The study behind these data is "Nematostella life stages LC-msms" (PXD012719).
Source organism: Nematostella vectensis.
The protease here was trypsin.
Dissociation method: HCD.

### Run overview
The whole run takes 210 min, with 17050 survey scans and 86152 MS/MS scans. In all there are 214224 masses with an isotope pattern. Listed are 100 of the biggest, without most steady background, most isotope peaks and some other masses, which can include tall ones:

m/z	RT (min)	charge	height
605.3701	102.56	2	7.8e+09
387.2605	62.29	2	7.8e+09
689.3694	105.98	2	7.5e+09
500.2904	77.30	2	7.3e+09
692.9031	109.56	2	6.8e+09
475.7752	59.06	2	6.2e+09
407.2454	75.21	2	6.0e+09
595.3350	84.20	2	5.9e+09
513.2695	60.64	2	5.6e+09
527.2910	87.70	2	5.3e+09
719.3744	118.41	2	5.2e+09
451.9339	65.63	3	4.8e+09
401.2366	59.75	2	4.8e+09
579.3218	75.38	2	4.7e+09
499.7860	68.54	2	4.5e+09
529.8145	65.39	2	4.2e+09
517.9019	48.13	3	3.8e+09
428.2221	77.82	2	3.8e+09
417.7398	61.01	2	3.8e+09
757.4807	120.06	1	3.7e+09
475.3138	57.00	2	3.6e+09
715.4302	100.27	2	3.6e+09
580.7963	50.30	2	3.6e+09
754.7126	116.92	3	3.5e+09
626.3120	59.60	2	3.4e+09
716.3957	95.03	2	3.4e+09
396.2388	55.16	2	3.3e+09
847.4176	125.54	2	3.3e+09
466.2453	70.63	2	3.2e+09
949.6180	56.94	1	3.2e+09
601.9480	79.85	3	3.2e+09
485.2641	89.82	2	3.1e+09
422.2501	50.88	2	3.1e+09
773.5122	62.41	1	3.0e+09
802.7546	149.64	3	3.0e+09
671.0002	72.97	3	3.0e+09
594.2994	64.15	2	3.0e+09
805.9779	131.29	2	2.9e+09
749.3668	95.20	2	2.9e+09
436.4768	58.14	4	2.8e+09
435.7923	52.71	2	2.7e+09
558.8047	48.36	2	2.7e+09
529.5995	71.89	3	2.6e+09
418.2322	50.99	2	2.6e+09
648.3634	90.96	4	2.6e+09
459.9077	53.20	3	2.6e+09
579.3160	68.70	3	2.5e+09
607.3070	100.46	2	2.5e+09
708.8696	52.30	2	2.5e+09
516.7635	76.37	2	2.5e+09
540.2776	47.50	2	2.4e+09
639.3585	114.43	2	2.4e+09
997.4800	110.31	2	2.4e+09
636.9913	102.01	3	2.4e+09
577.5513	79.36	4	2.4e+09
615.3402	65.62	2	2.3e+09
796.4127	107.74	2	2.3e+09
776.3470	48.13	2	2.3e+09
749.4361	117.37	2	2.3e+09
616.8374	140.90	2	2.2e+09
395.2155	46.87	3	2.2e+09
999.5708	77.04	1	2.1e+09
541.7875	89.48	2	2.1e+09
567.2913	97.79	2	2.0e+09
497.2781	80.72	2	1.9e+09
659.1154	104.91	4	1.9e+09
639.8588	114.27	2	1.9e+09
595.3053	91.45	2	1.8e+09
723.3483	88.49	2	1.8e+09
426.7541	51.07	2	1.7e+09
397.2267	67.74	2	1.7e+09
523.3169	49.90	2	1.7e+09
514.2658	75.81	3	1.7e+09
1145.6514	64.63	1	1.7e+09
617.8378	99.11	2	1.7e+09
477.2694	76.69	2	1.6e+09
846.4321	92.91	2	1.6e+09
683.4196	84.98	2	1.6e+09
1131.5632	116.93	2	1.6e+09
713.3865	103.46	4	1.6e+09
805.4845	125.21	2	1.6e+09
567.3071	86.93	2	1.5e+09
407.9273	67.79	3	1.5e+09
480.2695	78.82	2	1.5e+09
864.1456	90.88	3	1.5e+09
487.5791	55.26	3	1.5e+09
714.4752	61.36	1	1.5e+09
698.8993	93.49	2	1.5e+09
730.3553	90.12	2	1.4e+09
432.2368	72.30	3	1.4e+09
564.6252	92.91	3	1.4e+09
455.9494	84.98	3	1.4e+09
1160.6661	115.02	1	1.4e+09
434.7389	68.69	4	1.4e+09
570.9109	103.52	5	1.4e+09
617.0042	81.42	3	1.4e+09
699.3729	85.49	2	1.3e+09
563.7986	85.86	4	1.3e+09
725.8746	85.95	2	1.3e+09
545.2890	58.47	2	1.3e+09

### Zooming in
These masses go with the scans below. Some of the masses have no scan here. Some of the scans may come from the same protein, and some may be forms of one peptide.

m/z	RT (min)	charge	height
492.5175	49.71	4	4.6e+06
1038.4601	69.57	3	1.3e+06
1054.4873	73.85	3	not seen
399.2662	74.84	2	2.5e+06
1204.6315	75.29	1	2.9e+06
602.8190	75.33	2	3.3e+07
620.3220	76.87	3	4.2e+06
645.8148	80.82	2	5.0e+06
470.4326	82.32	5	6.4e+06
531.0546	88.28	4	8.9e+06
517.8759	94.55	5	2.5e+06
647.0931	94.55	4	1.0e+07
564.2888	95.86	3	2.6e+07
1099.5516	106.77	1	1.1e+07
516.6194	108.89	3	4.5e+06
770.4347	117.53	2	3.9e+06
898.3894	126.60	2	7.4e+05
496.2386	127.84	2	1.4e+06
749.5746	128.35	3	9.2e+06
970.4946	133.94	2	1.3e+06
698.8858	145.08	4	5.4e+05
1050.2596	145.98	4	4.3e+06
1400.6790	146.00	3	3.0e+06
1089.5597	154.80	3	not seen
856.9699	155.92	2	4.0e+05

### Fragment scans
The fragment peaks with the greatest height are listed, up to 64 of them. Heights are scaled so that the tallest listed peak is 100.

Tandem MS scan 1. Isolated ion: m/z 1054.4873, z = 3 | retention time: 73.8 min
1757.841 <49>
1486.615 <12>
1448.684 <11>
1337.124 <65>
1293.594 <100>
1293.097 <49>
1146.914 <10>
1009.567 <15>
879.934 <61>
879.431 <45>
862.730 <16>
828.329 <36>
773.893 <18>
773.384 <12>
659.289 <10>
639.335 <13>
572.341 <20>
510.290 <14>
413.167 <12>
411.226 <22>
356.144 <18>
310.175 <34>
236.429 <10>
Peptide candidates:
1. IGTSESPEEGSQAEPDTGSQYKEIEVTYK selected as M+2 (confidence 0.85)
2. something unlisted (confidence 0.15)
Fragment annotation: 310.18 = y2, 356.14 = int. PEE, 411.23 = y3, 413.17 = int. PEEG, 510.29 = y4, 639.34 = y5, 773.38 = y13 2+, 773.89 = y13 2+ 13C, 879.43 = y15 2+, 879.93 = y15 2+ 13C, 1009.57 = y8, 1293.10 = y23 2+, 1293.59 = y23 2+ 13C, 1757.84 = y15

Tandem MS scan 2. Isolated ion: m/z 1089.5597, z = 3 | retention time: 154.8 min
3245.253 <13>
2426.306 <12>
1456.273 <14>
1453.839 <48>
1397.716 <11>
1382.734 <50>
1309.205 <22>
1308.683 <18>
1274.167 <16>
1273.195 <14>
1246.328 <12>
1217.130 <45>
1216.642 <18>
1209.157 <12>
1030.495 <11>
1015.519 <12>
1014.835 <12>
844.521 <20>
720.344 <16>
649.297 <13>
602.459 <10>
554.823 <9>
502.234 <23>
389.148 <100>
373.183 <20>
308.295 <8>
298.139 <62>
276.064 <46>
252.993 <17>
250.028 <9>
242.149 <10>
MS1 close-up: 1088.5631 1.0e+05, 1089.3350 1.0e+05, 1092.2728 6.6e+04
Peptide candidates:
1. DC[+57.0215]LLFAIDC[+57.0215]SPLMFKPVN[+0.9840]GEIPFQLVIK selected as M+1 (confidence 0.55)
2. DC[+57.0215]LLFAIDC[+57.0215]SPLMFKPVNGEIPFQLVIK selected as M+2 (confidence 0.30)
The extra dalton could be deamidation or an isotope peak.
Fragment annotation, assuming the first: 242.15 = int. QL, 276.06 = b2, 389.15 = b3, 502.23 = b4, 649.30 = b5, 720.34 = b6, 844.52 = y7, 1217.13 = y21 2+, 1309.21 = y23 2+, 1382.73 = y24 2+

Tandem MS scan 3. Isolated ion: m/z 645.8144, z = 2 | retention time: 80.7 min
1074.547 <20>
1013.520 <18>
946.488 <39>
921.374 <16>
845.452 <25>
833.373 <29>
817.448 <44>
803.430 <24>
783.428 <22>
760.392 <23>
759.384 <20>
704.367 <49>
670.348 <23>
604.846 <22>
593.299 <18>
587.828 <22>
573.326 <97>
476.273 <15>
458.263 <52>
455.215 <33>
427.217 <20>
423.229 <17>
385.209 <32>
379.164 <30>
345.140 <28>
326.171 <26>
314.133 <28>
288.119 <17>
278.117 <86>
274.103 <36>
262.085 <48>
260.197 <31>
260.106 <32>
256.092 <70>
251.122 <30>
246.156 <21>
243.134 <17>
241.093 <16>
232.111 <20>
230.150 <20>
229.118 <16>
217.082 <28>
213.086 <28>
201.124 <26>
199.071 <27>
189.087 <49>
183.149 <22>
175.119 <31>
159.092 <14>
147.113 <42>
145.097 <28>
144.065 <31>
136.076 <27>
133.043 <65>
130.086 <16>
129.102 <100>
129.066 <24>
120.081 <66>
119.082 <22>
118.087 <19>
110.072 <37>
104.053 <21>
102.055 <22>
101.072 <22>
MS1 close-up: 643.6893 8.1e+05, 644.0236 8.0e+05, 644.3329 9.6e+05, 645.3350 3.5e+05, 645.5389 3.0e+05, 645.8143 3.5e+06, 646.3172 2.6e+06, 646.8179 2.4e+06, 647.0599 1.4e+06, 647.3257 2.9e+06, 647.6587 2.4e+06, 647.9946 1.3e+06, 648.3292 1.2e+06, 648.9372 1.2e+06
Peptide candidates:
1. DTGAELMPTDIK (confidence 0.99)
Fragment annotation: 102.06 = imm. E, 104.05 = imm. M, 129.10 = y1-H2O, 130.09 = y1-NH3, 147.11 = y1, 189.09 = a2, 199.07 = b2-H2O, 217.08 = b2, 256.09 = b3-H2O, 260.20 = y2, 274.10 = b3, 314.13 = int. PTD, 345.14 = b4, 427.22 = int. PTDI, 458.26 = y4-H2O, 476.27 = y4, 573.33 = y5, 704.37 = y6, 817.45 = y7, 946.49 = y8, 1074.55 = y10

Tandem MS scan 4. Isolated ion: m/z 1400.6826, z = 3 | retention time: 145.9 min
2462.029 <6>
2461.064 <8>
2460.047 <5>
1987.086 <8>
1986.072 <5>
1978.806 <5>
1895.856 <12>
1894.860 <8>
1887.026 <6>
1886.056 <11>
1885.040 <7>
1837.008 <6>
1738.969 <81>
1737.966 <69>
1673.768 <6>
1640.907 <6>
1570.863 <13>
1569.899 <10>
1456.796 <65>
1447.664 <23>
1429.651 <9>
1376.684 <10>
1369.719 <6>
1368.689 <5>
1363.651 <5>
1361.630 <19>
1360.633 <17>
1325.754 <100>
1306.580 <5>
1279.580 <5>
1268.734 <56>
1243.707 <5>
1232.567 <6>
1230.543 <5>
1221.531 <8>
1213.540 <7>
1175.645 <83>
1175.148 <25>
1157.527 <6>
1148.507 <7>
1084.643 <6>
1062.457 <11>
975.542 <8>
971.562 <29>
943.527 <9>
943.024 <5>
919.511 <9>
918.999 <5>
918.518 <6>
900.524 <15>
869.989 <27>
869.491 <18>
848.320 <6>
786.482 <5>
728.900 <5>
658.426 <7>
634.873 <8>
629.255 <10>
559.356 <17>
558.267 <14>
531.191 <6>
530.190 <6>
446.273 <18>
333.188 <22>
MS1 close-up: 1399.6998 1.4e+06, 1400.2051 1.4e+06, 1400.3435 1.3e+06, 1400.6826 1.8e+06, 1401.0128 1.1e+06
Peptide candidates:
1. ATFHTPFMELGQSPEGC[+57.0215]SSFTFPAIMGPSLANQVLLASR selected as M+3 (confidence 0.99)
Fragment annotation: 333.19 = y3, 446.27 = y4, 558.27 = b5, 559.36 = y5, 634.87 = y12 2+, 658.43 = y6, 728.90 = y14 2+, 786.48 = y7, 869.49 = y17 2+, 869.99 = y17 2+ 13C, 900.52 = y8, 943.02 = y18 2+, 943.53 = y18 2+ 13C, 971.56 = y9, 1062.46 = b9, 1084.64 = y10, 1221.53 = b22-H2O 2+, 1230.54 = b22 2+, 1232.57 = b11, 1268.73 = y12, 1325.75 = y13, 1360.63 = b12, 1361.63 = b12 13C, 1429.65 = b13-H2O, 1447.66 = b13, 1456.80 = y14, 1569.90 = y15, 1640.91 = y16, 1673.77 = b15, 1737.97 = y17, 1738.97 = y17 13C, 1885.04 = y18, 1886.06 = y18 13C, 1986.07 = y19, 1987.09 = y19 13C, 2460.05 = b22, 2461.06 = b22 13C

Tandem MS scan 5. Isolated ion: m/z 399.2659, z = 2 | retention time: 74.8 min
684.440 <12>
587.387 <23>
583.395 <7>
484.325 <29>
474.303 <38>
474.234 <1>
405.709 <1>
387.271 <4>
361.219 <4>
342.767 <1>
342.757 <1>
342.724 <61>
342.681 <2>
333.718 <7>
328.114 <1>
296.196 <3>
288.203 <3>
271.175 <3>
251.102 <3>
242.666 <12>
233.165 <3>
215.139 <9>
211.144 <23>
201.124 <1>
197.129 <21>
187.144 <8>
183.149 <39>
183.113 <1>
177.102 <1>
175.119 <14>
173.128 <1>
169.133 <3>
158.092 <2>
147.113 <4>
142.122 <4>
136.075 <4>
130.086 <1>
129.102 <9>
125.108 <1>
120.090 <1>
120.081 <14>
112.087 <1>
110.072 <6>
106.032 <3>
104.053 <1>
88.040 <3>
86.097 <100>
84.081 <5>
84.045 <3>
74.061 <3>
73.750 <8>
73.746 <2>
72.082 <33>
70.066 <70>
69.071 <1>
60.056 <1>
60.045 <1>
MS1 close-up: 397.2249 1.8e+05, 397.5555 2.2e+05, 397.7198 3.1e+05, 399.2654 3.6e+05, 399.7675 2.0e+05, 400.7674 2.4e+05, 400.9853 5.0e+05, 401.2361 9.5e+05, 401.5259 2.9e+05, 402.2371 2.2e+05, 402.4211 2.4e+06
Peptide candidates:
1. LTVPVLR (confidence 0.99)
Fragment annotation: 70.07 = imm. P, 72.08 = imm. V, 74.06 = imm. T, 86.10 = imm. L/I, 112.09 = imm. R-NH3, 158.09 = y1-NH3, 173.13 = int. TV-CO, 175.12 = y1, 183.11 = int. TV-H2O, 187.14 = a2, 197.13 = b2-H2O, 201.12 = int. TV, 215.14 = b2, 242.67 = y4 2+, 271.18 = y2-NH3, 288.20 = y2, 296.20 = b3-H2O, 333.72 = y6-H2O 2+, 342.72 = y6 2+, 387.27 = y3, 484.33 = y4, 583.40 = y5, 684.44 = y6

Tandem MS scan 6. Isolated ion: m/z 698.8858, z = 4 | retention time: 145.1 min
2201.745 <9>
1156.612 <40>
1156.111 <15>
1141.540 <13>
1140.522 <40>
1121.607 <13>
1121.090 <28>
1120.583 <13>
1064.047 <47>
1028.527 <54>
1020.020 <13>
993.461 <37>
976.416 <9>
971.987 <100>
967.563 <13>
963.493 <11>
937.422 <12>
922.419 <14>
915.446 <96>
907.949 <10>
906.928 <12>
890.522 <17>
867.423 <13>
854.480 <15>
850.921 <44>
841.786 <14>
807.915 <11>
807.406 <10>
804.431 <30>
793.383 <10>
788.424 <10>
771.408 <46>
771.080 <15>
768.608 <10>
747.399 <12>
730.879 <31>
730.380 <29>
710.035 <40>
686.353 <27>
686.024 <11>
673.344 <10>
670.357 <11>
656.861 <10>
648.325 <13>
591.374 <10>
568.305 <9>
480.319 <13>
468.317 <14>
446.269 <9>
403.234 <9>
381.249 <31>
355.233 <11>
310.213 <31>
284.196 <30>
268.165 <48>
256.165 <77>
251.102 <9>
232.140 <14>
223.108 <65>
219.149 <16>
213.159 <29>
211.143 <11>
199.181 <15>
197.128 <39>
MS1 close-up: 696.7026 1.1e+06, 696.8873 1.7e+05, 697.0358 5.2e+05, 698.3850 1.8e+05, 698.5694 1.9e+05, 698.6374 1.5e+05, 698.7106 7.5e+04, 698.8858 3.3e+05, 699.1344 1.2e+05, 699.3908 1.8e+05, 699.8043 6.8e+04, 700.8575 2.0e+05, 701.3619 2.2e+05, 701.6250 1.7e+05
Peptide candidates:
1. APVLVALALIESGMKYEDAVEFIRR selected as M+2 (confidence 0.99)
Fragment annotation: 256.17 = int. ALA, 268.17 = b3, 284.20 = int. LVA, 310.21 = int. PVL, 355.23 = int. VALA, 381.25 = b4, 480.32 = b5, 591.37 = y4, 648.33 = y16 3+, 686.02 = y17 3+, 686.35 = y17 3+ 13C, 747.40 = y19 3+, 771.08 = y20 3+, 771.41 = y20 3+ 13C, 807.41 = y13 2+, 841.79 = y22 3+, 850.92 = y14 2+, 890.52 = y7, 906.93 = y15-NH3 2+, 915.45 = y15 2+, 971.99 = y16 2+, 1020.02 = y17-NH3 2+, 1028.53 = y17 2+, 1064.05 = y18 2+, 1120.58 = y19 2+, 1121.09 = y19 2+ 13C, 1156.11 = y20 2+, 1156.61 = y20 2+ 13C

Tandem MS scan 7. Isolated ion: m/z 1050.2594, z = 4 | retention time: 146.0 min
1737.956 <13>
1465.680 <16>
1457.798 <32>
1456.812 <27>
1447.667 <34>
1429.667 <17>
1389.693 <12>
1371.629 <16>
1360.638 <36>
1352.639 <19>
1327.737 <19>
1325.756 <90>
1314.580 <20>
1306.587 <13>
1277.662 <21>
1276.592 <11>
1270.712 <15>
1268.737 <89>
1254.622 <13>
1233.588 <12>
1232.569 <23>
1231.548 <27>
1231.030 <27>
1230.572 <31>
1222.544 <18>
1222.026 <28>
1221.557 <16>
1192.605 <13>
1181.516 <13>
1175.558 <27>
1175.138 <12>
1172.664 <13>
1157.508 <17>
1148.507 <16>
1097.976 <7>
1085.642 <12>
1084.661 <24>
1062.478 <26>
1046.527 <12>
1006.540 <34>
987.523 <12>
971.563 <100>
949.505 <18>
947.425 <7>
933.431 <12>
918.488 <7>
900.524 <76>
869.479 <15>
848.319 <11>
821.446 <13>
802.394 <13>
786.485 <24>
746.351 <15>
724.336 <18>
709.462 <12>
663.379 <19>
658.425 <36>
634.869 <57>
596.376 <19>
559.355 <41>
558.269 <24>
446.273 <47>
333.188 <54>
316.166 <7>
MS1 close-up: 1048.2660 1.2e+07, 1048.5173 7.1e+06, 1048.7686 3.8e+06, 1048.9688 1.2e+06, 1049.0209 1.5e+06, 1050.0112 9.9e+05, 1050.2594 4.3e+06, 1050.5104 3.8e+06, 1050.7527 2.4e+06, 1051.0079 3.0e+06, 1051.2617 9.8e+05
Peptide candidates:
1. ATFHTPFMELGQSPEGC[+57.0215]SSFTFPAIMGPSLANQVLLASR selected as M+1 (confidence 0.99)
Fragment annotation: 316.17 = y3-NH3, 333.19 = y3, 446.27 = y4, 558.27 = b5, 559.36 = y5, 634.87 = y12 2+, 658.43 = y6, 663.38 = y13 2+, 724.34 = b13 2+, 786.49 = y7, 802.39 = b7, 869.48 = y17 2+, 900.52 = y8, 933.43 = b8, 971.56 = y9, 1062.48 = b9, 1084.66 = y10, 1097.98 = b20-NH3 2+, 1175.56 = b10, 1222.03 = b22-NH3 2+, 1232.57 = b11, 1268.74 = y12, 1314.58 = b24 2+, 1325.76 = y13, 1360.64 = b12, 1429.67 = b13-H2O, 1447.67 = b13, 1456.81 = y14, 1737.96 = y17

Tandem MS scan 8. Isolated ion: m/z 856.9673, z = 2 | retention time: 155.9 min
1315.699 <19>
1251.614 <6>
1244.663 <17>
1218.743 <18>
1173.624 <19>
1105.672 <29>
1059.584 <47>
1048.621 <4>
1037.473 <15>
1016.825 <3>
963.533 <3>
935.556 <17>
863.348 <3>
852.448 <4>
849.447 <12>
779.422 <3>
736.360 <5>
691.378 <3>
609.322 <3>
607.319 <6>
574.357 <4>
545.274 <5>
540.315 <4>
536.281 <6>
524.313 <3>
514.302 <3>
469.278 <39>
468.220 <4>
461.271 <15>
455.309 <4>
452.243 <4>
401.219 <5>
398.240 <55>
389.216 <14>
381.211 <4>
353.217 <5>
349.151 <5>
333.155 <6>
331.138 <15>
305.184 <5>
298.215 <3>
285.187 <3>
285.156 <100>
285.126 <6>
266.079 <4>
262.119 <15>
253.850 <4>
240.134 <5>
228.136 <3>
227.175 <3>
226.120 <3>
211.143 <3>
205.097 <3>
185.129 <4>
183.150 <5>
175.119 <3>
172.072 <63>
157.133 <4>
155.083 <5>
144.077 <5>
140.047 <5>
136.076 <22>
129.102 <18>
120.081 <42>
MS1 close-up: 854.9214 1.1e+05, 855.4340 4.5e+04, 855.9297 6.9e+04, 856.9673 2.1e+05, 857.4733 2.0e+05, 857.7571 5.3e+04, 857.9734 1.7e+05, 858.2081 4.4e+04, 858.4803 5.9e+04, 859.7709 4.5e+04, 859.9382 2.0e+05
Peptide candidates:
1. [+43.0058]-QLLAANPILEAFGNAK (confidence 0.90)
Fragment annotation: 120.08 = imm. F, 129.10 = y1-H2O, 144.08 = a1, 157.13 = int. LA-CO, 172.07 = b1, 183.15 = int. PI-CO, 185.13 = int. LA, 205.10 = int. FG, 211.14 = int. PI, 227.18 = int. LL, 285.16 = b2, 298.22 = int. LLA, 381.21 = b3-NH3, 389.22 = y4, 398.24 = b3, 469.28 = b4, 536.28 = y5, 540.32 = b5, 607.32 = y6, 736.36 = y7, 849.45 = y8, 1059.58 = y10, 1173.62 = y11, 1244.66 = y12, 1315.70 = y13

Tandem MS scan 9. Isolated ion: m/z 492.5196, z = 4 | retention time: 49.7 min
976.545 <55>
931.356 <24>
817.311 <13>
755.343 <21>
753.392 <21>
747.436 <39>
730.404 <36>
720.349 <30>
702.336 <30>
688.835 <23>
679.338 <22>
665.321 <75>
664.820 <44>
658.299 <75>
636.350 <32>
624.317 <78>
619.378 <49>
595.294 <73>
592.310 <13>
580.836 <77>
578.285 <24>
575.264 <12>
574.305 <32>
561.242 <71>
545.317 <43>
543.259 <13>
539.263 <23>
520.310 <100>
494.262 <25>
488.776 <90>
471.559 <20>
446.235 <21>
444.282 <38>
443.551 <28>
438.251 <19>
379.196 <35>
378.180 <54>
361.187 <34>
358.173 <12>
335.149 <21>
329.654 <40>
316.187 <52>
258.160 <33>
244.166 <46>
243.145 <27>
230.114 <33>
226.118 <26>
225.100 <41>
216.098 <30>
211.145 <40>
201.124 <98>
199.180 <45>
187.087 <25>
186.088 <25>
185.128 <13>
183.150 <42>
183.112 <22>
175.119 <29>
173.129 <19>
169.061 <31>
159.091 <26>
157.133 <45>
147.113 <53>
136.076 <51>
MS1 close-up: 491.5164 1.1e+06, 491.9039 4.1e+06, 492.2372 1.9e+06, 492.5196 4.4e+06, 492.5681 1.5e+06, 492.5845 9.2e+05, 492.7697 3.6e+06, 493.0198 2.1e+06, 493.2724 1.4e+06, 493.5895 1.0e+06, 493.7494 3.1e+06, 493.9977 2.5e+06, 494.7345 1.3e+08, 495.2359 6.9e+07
Peptide candidates:
1. NKFTTSQAITQQVGSTKK (confidence 0.99)
Fragment annotation: 147.11 = y1, 226.12 = b2-NH3, 243.15 = b2, 358.17 = int. TQQ, 438.25 = y8 2+, 488.78 = y9 2+, 520.31 = y5, 545.32 = y10 2+, 574.31 = b5-H2O, 580.84 = y11 2+, 592.31 = b5, 619.38 = y6, 636.35 = y12-NH3 2+, 679.34 = b6, 730.40 = y7-NH3, 747.44 = y7, 976.55 = y9

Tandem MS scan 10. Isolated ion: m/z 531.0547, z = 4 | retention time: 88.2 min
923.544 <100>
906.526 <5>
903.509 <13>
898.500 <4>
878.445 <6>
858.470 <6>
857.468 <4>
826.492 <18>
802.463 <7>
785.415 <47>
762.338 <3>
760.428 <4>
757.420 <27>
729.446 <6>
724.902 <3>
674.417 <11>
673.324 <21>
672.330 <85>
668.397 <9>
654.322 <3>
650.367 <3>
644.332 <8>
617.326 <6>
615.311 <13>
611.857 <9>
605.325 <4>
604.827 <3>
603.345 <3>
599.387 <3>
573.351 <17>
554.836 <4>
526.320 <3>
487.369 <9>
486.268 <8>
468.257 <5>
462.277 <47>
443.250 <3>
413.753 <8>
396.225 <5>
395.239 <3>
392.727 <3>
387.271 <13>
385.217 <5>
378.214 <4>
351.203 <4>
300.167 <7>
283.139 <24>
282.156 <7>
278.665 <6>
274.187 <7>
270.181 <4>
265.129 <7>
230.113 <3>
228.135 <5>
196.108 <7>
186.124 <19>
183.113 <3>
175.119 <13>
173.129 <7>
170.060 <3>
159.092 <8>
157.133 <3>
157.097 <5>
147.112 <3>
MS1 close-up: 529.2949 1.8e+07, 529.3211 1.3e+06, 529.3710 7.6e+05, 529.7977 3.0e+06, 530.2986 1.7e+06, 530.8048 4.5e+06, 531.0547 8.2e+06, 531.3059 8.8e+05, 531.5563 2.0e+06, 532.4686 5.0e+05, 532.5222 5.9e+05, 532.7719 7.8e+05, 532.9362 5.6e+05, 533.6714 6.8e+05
Peptide candidates: no peptide assigned

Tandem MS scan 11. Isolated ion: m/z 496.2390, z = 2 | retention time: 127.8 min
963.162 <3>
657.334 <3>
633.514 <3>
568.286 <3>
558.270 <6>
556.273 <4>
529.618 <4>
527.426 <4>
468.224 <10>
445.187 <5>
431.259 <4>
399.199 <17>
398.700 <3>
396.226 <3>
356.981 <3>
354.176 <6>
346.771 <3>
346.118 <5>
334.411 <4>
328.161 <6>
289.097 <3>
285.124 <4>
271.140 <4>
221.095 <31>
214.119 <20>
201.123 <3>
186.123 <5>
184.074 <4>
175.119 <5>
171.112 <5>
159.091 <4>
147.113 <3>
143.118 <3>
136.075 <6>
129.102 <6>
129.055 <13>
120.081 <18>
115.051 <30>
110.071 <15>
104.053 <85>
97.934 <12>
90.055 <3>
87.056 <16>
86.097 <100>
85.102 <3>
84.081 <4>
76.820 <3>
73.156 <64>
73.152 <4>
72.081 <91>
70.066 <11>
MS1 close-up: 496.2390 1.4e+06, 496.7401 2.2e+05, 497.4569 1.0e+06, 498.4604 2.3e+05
Peptide candidates:
1. [+43.0058]-AVGGAC[+57.0215]VLMA (confidence 0.90)
Fragment annotation: 72.08 = imm. V, 86.10 = imm. L/I, 87.06 = a1, 90.06 = y1, 104.05 = imm. M, 115.05 = b1, 186.12 = a2, 214.12 = b2, 221.10 = y2, 271.14 = b3, 289.10 = int. GAC[+57.0215], 328.16 = b4, 346.12 = int. GGAC[+57.0215], 399.20 = b5

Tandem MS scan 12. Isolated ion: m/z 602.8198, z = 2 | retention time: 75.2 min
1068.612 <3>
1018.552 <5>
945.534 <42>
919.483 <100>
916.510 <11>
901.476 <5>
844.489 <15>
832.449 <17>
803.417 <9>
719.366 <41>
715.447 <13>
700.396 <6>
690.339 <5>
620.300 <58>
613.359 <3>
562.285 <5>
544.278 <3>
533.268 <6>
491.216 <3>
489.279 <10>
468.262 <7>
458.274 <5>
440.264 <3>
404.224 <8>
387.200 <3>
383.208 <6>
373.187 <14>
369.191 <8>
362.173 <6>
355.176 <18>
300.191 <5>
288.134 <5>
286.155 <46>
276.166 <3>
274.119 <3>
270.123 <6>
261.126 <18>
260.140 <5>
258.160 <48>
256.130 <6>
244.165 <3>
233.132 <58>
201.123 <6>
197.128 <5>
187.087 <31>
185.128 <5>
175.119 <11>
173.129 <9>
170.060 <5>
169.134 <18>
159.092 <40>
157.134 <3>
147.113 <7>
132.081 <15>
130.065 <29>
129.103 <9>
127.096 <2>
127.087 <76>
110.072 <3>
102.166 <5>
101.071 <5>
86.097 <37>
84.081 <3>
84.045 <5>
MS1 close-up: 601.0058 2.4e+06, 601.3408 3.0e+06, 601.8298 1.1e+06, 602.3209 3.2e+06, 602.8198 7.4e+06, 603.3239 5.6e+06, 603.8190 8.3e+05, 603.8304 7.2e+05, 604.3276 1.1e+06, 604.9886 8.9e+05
Peptide candidates:
1. VWSLVSEQTR (confidence 0.95)
2. WVSLVSEQTR (confidence 0.05)
The peaks leave doubt about the order of one residue pair.
Fragment annotation, assuming the first: 84.05 = imm. E-H2O, 86.10 = imm. L/I, 101.07 = imm. Q, 159.09 = imm. W, 173.13 = int. SL-CO, 175.12 = y1, 201.12 = int. SL, 258.16 = a2, 274.12 = int. WS, 276.17 = y2, 286.16 = b2, 300.19 = int. SLV, 355.18 = b3-H2O, 373.19 = b3, 387.20 = y3-NH3, 404.22 = y3, 468.26 = b4-H2O, 533.27 = y4, 544.28 = y9-H2O 2+, 620.30 = y5, 719.37 = y6, 832.45 = y7, 901.48 = y8-H2O, 919.48 = y8
Further peaks fit a co-eluting peptide: M[+15.9949]ITEIITNVR (2+, m/z 603.33): 261.13 = b2, 362.17 = b3, 489.28 = y4, 491.22 = b4, 715.45 = y6, 844.49 = y7, 945.53 = y8

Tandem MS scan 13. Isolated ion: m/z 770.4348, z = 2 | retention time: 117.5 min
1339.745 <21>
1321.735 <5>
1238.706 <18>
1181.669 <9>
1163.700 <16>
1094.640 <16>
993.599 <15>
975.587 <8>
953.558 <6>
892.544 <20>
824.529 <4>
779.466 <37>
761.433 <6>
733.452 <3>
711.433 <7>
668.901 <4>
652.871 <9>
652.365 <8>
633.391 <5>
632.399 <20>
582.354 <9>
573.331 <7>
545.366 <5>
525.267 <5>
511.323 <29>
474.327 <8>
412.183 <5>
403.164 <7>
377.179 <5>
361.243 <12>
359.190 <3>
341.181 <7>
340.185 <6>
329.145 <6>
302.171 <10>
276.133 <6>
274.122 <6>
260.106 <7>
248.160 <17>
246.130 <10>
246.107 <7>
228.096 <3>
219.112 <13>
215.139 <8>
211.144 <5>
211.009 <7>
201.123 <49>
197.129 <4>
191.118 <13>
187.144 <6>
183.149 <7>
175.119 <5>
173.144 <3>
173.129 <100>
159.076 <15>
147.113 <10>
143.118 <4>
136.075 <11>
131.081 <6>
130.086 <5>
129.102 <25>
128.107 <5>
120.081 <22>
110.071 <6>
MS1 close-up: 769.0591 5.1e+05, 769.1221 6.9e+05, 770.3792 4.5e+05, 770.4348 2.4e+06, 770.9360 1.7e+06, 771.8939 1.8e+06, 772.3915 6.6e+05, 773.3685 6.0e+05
Peptide candidates:
1. SITGSTTLFSALLTK (confidence 0.99)
Fragment annotation: 120.08 = imm. F, 129.10 = y1-H2O, 130.09 = y1-NH3, 131.08 = int. TG-CO, 147.11 = y1, 159.08 = int. TG, 173.13 = a2, 187.14 = int. IT-CO, 197.13 = int. IT-H2O, 201.12 = b2, 215.14 = int. IT, 228.10 = int. TGS-H2O, 246.11 = int. TGS, 248.16 = y2, 302.17 = b3, 341.18 = b4-H2O, 359.19 = b4, 361.24 = y3, 474.33 = y4, 545.37 = y5, 632.40 = y6, 761.43 = p-H2O 2+, 779.47 = y7, 892.54 = y8, 975.59 = y9-H2O, 993.60 = y9, 1094.64 = y10, 1181.67 = y11, 1238.71 = y12, 1321.74 = y13-H2O, 1339.75 = y13

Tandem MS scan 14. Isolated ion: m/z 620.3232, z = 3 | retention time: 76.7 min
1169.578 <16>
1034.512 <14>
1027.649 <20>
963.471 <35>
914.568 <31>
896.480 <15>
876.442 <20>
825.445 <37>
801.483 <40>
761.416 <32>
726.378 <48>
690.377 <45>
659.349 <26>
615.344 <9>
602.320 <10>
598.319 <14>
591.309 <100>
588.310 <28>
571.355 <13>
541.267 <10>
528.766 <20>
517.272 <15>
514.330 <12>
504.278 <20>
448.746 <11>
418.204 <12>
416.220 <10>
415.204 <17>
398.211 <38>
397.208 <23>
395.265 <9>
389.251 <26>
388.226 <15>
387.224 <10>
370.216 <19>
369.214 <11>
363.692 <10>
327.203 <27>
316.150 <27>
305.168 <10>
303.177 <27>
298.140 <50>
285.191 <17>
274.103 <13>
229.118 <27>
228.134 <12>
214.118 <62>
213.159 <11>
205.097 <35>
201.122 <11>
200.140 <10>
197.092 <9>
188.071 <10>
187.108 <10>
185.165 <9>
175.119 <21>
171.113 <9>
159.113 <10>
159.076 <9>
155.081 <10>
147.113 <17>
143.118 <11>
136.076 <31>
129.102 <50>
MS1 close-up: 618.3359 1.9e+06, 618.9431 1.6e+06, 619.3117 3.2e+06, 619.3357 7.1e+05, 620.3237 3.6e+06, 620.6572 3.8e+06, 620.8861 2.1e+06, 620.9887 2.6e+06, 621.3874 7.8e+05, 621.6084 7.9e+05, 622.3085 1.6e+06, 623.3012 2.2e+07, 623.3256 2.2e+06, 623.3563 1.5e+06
Peptide candidates:
1. KGVPSEQVASDAVSDLTR (confidence 0.99)
Fragment annotation: 175.12 = y1, 274.10 = int. ASD, 285.19 = b3, 298.14 = int. SDL-H2O, 316.15 = int. SDL, 363.69 = b7 2+, 389.25 = y3, 448.75 = b9 2+, 504.28 = y4, 541.27 = b11-NH3 2+, 591.31 = y5, 598.32 = b6, 690.38 = y6, 726.38 = b7, 761.42 = y7, 825.45 = b8, 876.44 = y8, 896.48 = b9, 963.47 = y9, 1034.51 = y10, 1169.58 = b12

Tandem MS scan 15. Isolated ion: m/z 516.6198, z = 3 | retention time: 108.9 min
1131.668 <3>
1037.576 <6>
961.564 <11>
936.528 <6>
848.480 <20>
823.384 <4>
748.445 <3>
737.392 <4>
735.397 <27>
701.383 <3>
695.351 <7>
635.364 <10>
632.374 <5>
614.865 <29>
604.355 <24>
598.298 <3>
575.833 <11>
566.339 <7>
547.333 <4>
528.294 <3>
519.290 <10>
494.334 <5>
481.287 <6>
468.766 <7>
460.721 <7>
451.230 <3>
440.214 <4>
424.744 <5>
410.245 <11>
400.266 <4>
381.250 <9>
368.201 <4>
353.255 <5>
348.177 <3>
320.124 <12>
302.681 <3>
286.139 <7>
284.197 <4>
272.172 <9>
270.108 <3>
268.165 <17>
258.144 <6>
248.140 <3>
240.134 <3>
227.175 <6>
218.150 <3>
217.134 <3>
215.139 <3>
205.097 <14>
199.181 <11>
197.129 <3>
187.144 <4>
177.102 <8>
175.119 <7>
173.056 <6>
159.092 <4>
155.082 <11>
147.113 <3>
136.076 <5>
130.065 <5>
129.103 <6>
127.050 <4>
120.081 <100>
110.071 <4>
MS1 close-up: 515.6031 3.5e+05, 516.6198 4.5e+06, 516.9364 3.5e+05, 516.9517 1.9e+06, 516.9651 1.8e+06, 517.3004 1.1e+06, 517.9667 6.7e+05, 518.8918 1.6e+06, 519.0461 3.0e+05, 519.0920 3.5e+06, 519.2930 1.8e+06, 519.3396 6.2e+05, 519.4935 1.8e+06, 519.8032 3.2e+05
Peptide candidates:
1. FGDPGLLLMGFKPR (confidence 0.99)
Fragment annotation: 120.08 = imm. F, 155.08 = int. PG, 173.06 = int. GD, 175.12 = y1, 177.10 = a2, 199.18 = int. LL-CO, 205.10 = b2, 227.18 = int. LL, 268.17 = int. PGL, 270.11 = int. GDP, 272.17 = y2, 284.20 = int. GLL, 302.68 = y5 2+, 320.12 = b3, 368.20 = y6 2+, 381.25 = int. PGLL, 400.27 = y3, 410.25 = y11 3+, 424.74 = y7 2+, 481.29 = y8 2+, 494.33 = int. PGLLL, 547.33 = y4, 566.34 = y10 2+, 604.36 = y5, 614.87 = y11 2+, 735.40 = y6, 848.48 = y7, 961.56 = y8, 1131.67 = y10

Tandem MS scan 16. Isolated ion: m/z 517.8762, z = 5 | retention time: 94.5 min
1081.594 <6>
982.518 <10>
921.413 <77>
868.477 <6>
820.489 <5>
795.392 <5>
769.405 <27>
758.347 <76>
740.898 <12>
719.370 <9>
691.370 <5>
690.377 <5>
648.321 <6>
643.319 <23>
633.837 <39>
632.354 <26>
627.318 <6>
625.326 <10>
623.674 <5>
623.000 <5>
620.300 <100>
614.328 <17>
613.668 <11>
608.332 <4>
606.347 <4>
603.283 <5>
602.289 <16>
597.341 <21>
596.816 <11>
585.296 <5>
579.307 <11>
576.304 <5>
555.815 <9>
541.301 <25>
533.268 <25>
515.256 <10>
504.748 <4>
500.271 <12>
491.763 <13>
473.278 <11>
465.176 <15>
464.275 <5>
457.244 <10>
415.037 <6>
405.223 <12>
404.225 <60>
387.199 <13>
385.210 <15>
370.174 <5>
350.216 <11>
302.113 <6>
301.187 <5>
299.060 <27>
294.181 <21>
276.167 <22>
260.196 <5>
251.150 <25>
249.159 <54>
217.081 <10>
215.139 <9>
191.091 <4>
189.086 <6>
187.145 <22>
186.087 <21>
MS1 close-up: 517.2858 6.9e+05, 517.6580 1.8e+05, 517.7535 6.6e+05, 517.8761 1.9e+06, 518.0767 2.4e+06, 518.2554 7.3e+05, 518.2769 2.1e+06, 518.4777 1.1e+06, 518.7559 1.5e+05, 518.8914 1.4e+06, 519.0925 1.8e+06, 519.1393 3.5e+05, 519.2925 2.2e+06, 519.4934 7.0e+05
Against scan 12, this peptide measures about 1380.72 Da heavier. The peaks in common include scan 12's y2, y3, y4, y5 and y6.
Peptide candidates:
1. NAYHKPSINLDKVWSLVSEQTR (confidence 0.90)
Fragment annotation: 186.09 = b2, 276.17 = y2, 387.20 = y3-NH3, 404.23 = y3, 504.75 = b9-NH3 2+, 515.26 = y4-H2O, 533.27 = y4, 602.29 = y5-H2O, 620.30 = y5, 623.00 = b16 3+, 627.32 = b11 2+, 691.37 = b12 2+, 719.37 = y6, 740.90 = b13 2+

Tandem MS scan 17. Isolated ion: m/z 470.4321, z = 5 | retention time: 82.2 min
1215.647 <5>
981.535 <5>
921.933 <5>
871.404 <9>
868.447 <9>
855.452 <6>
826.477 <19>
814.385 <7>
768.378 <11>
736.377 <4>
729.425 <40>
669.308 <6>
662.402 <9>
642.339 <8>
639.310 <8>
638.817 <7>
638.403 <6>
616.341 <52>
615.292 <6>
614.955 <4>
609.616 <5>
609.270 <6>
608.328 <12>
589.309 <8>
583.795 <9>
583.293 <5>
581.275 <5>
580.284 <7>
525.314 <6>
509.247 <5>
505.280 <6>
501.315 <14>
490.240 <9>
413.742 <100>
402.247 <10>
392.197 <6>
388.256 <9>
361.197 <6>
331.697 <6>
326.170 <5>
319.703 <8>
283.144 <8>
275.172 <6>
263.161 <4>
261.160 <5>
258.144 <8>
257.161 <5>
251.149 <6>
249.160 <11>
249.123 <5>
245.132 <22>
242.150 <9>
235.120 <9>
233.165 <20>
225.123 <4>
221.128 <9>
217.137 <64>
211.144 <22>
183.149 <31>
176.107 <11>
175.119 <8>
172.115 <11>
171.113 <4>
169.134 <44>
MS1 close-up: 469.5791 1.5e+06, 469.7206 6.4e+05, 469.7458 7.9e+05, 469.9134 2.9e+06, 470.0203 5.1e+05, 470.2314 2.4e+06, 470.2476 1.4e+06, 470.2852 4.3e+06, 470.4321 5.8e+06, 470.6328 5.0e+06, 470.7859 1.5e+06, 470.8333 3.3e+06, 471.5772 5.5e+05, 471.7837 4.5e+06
Peptide candidates:
1. IMLFTNC[+57.0215]DHPHIDDLHLQK selected as M+1 (confidence 0.99)
Fragment annotation: 217.14 = a2, 245.13 = b2, 257.16 = y2-H2O, 258.14 = y2-NH3, 263.16 = y4 2+, 275.17 = y2, 319.70 = y5 2+, 388.26 = y3, 392.20 = int. MLF, 505.28 = b4, 525.31 = y4, 581.28 = y14 3+, 608.33 = y10 2+, 614.96 = y15 3+, 615.29 = y15 3+ 13C, 638.40 = y5, 814.39 = y13 2+, 868.45 = y7, 871.40 = y14 2+, 921.93 = y15 2+, 981.54 = y8, 1215.65 = y10

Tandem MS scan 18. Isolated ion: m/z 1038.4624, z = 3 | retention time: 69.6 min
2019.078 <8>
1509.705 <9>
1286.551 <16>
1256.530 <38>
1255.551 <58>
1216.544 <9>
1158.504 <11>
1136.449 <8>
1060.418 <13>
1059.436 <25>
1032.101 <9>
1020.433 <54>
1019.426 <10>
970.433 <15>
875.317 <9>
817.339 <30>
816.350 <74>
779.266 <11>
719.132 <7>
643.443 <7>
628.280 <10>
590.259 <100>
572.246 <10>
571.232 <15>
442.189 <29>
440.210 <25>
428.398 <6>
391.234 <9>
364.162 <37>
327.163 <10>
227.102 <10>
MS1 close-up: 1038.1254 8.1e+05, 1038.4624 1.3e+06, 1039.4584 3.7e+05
Peptide candidates:
1. DKSNNPWQSGTAPTQDEPVNEPEPEC[+57.0215]GK selected as M+2 (confidence 0.90)
Fragment annotation: 227.10 = b2-NH3, 327.16 = int. PTQ, 364.16 = y3, 440.21 = int. EPVN, 442.19 = int. PTQD, 571.23 = int. PTQDE, 572.25 = y5-H2O, 590.26 = y5, 628.28 = y11 2+, 816.35 = y7, 970.43 = b8, 1019.43 = y19-NH3 2+, 1032.10 = p-NH3 3+, 1059.44 = y9, 1158.50 = y10, 1255.55 = y11

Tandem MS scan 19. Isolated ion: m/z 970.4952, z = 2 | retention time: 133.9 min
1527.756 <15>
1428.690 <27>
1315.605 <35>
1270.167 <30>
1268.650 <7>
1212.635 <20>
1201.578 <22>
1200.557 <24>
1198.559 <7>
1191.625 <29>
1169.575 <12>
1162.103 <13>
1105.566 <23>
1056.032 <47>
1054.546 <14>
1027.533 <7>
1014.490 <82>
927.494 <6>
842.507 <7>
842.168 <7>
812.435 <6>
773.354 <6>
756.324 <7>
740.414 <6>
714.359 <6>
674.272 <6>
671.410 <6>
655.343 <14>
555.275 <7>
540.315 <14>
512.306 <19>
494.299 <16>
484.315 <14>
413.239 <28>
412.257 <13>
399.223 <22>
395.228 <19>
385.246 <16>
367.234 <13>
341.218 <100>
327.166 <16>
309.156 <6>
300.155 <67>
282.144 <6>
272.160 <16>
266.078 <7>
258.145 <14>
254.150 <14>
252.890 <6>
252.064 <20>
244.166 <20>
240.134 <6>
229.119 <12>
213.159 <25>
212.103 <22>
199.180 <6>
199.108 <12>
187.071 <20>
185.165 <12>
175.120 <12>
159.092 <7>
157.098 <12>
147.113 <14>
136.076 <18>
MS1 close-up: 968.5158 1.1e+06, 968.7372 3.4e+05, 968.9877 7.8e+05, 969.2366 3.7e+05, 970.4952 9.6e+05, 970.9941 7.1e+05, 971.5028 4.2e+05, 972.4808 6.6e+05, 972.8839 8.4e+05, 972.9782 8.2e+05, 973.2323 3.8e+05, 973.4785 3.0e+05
Peptide candidates:
1. EGIIVLDWPFDDGAAPPK (confidence 0.99)
Fragment annotation: 147.11 = y1, 159.09 = imm. W, 185.17 = int. IV-CO, 187.07 = b2, 213.16 = int. IV, 229.12 = int. LD, 240.13 = int. AAP, 244.17 = y2, 272.16 = a3, 282.14 = b3-H2O, 300.16 = b3, 341.22 = y3, 385.25 = a4, 395.23 = b4-H2O, 412.26 = y4, 413.24 = b4, 484.32 = a5, 494.30 = b5-H2O, 512.31 = b5, 540.32 = y6, 655.34 = y7, 740.41 = b7, 1014.49 = y10, 1200.56 = y11, 1315.61 = y12, 1428.69 = y13, 1527.76 = y14

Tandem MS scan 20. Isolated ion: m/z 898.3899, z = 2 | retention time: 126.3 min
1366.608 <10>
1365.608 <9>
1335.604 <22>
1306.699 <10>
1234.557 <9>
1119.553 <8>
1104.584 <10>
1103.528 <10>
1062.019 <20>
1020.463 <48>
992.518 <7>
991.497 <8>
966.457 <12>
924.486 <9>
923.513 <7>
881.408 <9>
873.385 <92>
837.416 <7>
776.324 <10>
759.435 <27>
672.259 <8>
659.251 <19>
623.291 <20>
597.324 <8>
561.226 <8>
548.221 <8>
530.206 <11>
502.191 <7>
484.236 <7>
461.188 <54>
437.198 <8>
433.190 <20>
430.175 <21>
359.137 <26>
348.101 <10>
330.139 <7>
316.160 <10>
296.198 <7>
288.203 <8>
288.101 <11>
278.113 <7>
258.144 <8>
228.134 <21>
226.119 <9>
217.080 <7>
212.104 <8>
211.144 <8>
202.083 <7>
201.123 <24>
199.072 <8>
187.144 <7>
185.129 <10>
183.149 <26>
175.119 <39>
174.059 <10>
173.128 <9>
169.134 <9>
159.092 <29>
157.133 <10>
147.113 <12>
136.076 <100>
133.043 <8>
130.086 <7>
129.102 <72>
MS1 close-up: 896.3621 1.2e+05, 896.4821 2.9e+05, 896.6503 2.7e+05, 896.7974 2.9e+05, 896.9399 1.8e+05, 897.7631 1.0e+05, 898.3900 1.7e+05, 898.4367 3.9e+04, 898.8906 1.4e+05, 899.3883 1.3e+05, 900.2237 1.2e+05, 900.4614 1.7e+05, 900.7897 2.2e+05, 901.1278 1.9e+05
Peptide candidates:
1. C[+39.9949]GFISEVFPHDDFSR (confidence 0.70)
2. something unlisted (confidence 0.30)
Fragment annotation: 175.12 = y1, 348.10 = b3, 433.19 = a4, 437.20 = y7 2+, 461.19 = b4, 530.21 = b5-H2O, 548.22 = b5, 659.25 = b6-H2O, 776.32 = b7, 873.39 = y7, 1020.46 = b9, 1335.60 = y11

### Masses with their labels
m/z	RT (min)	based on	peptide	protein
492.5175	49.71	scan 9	NKFTTSQAITQQVGSTKK	Protein CDV3 homolog (A7SFV4)
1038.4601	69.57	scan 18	DKSNNPWQSGTAPTQDEPVNEPEPEC[+57.0215]GK selected as M+2	Protein CDV3 homolog (A7SFV4)
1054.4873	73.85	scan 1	IGTSESPEEGSQAEPDTGSQYKEIEVTYK selected as M+2	Delta(3),Delta(2)-enoyl-CoA isomerase (A7SWU2)
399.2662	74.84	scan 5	LTVPVLR	DNA helicase (A7RH48)
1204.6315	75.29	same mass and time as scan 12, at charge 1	VWSLVSEQTR	Large ribosomal subunit protein uL15 (A7RLF6)
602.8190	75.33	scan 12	VWSLVSEQTR	Large ribosomal subunit protein uL15 (A7RLF6)
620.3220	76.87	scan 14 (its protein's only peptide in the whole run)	KGVPSEQVASDAVSDLTR	RNA 3'-terminal phosphate cyclase (A7S6R8) (rests on one peptide)
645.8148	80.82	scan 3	DTGAELMPTDIK	DNA helicase (A7RH48)
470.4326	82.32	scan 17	IMLFTNC[+57.0215]DHPHIDDLHLQK selected as M+1	DNA helicase (A7RH48)
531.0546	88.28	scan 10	unassigned	-
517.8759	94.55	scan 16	NAYHKPSINLDKVWSLVSEQTR	Large ribosomal subunit protein uL15 (A7RLF6)
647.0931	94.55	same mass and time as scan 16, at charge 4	NAYHKPSINLDKVWSLVSEQTR	Large ribosomal subunit protein uL15 (A7RLF6)
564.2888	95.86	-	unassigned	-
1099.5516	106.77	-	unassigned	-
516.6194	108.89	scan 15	FGDPGLLLMGFKPR	DNA helicase (A7RH48)
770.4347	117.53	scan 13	SITGSTTLFSALLTK	DNA helicase (A7RH48)
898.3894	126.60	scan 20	C[+39.9949]GFISEVFPHDDFSR (uncertain)	Delta(3),Delta(2)-enoyl-CoA isomerase (A7SWU2), if the peptide is right
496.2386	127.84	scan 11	[+43.0058]-AVGGAC[+57.0215]VLMA	Large ribosomal subunit protein uL15 (A7RLF6)
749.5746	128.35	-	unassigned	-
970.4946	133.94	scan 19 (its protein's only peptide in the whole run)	EGIIVLDWPFDDGAAPPK	Uncharacterized protein (A7SGK4) (rests on one peptide)
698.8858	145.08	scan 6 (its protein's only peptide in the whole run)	APVLVALALIESGMKYEDAVEFIRR selected as M+2	Uncharacterized protein (A7SGK4) (rests on one peptide)
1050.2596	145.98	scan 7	ATFHTPFMELGQSPEGC[+57.0215]SSFTFPAIMGPSLANQVLLASR selected as M+1	Delta(3),Delta(2)-enoyl-CoA isomerase (A7SWU2)
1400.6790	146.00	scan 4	ATFHTPFMELGQSPEGC[+57.0215]SSFTFPAIMGPSLANQVLLASR selected as M+3	Delta(3),Delta(2)-enoyl-CoA isomerase (A7SWU2)
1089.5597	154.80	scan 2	DC[+57.0215]LLFAIDC[+57.0215]SPLMFKPVN[+0.9840]GEIPFQLVIK selected as M+1 (uncertain)	DNA helicase (A7RH48)
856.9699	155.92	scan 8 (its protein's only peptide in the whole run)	[+43.0058]-QLLAANPILEAFGNAK	Myosin motor domain-containing protein (A8DVY7) (rests on one peptide)

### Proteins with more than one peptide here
- Scans 1, 4 and 7: 2 peptides of Delta(3),Delta(2)-enoyl-CoA isomerase (NEMVEDRAFT_v1g194333, A7SWU2). These scans cover residues 118-146 and 266-304 of its 393 residues. Scan 20 may belong here too.
- Scans 2, 3, 5, 13, 15 and 17: 6 peptides of DNA helicase (NEMVEDRAFT_v1g238226, A7RH48). These scans cover residues 35-62, 163-181, 303-314, 337-350, 371-385 and 574-580 of its 607 residues.
- Scans 6 and 19: 2 peptides of Uncharacterized protein (NEMVEDRAFT_v1g227192, A7SGK4). These scans cover residues 45-62 and 95-119 of its 154 residues.
- Scans 9 and 18: 2 peptides of Protein CDV3 homolog (NEMVEDRAFT_v1g244991, A7SFV4). These scans cover residues 21-38 and 115-142 of its 235 residues.
- Scans 11, 12 and 16: 3 peptides of Large ribosomal subunit protein uL15 (NEMVEDRAFT_v1g85854, A7RLF6). These scans cover residues 52-73 and 125-134 of its 134 residues.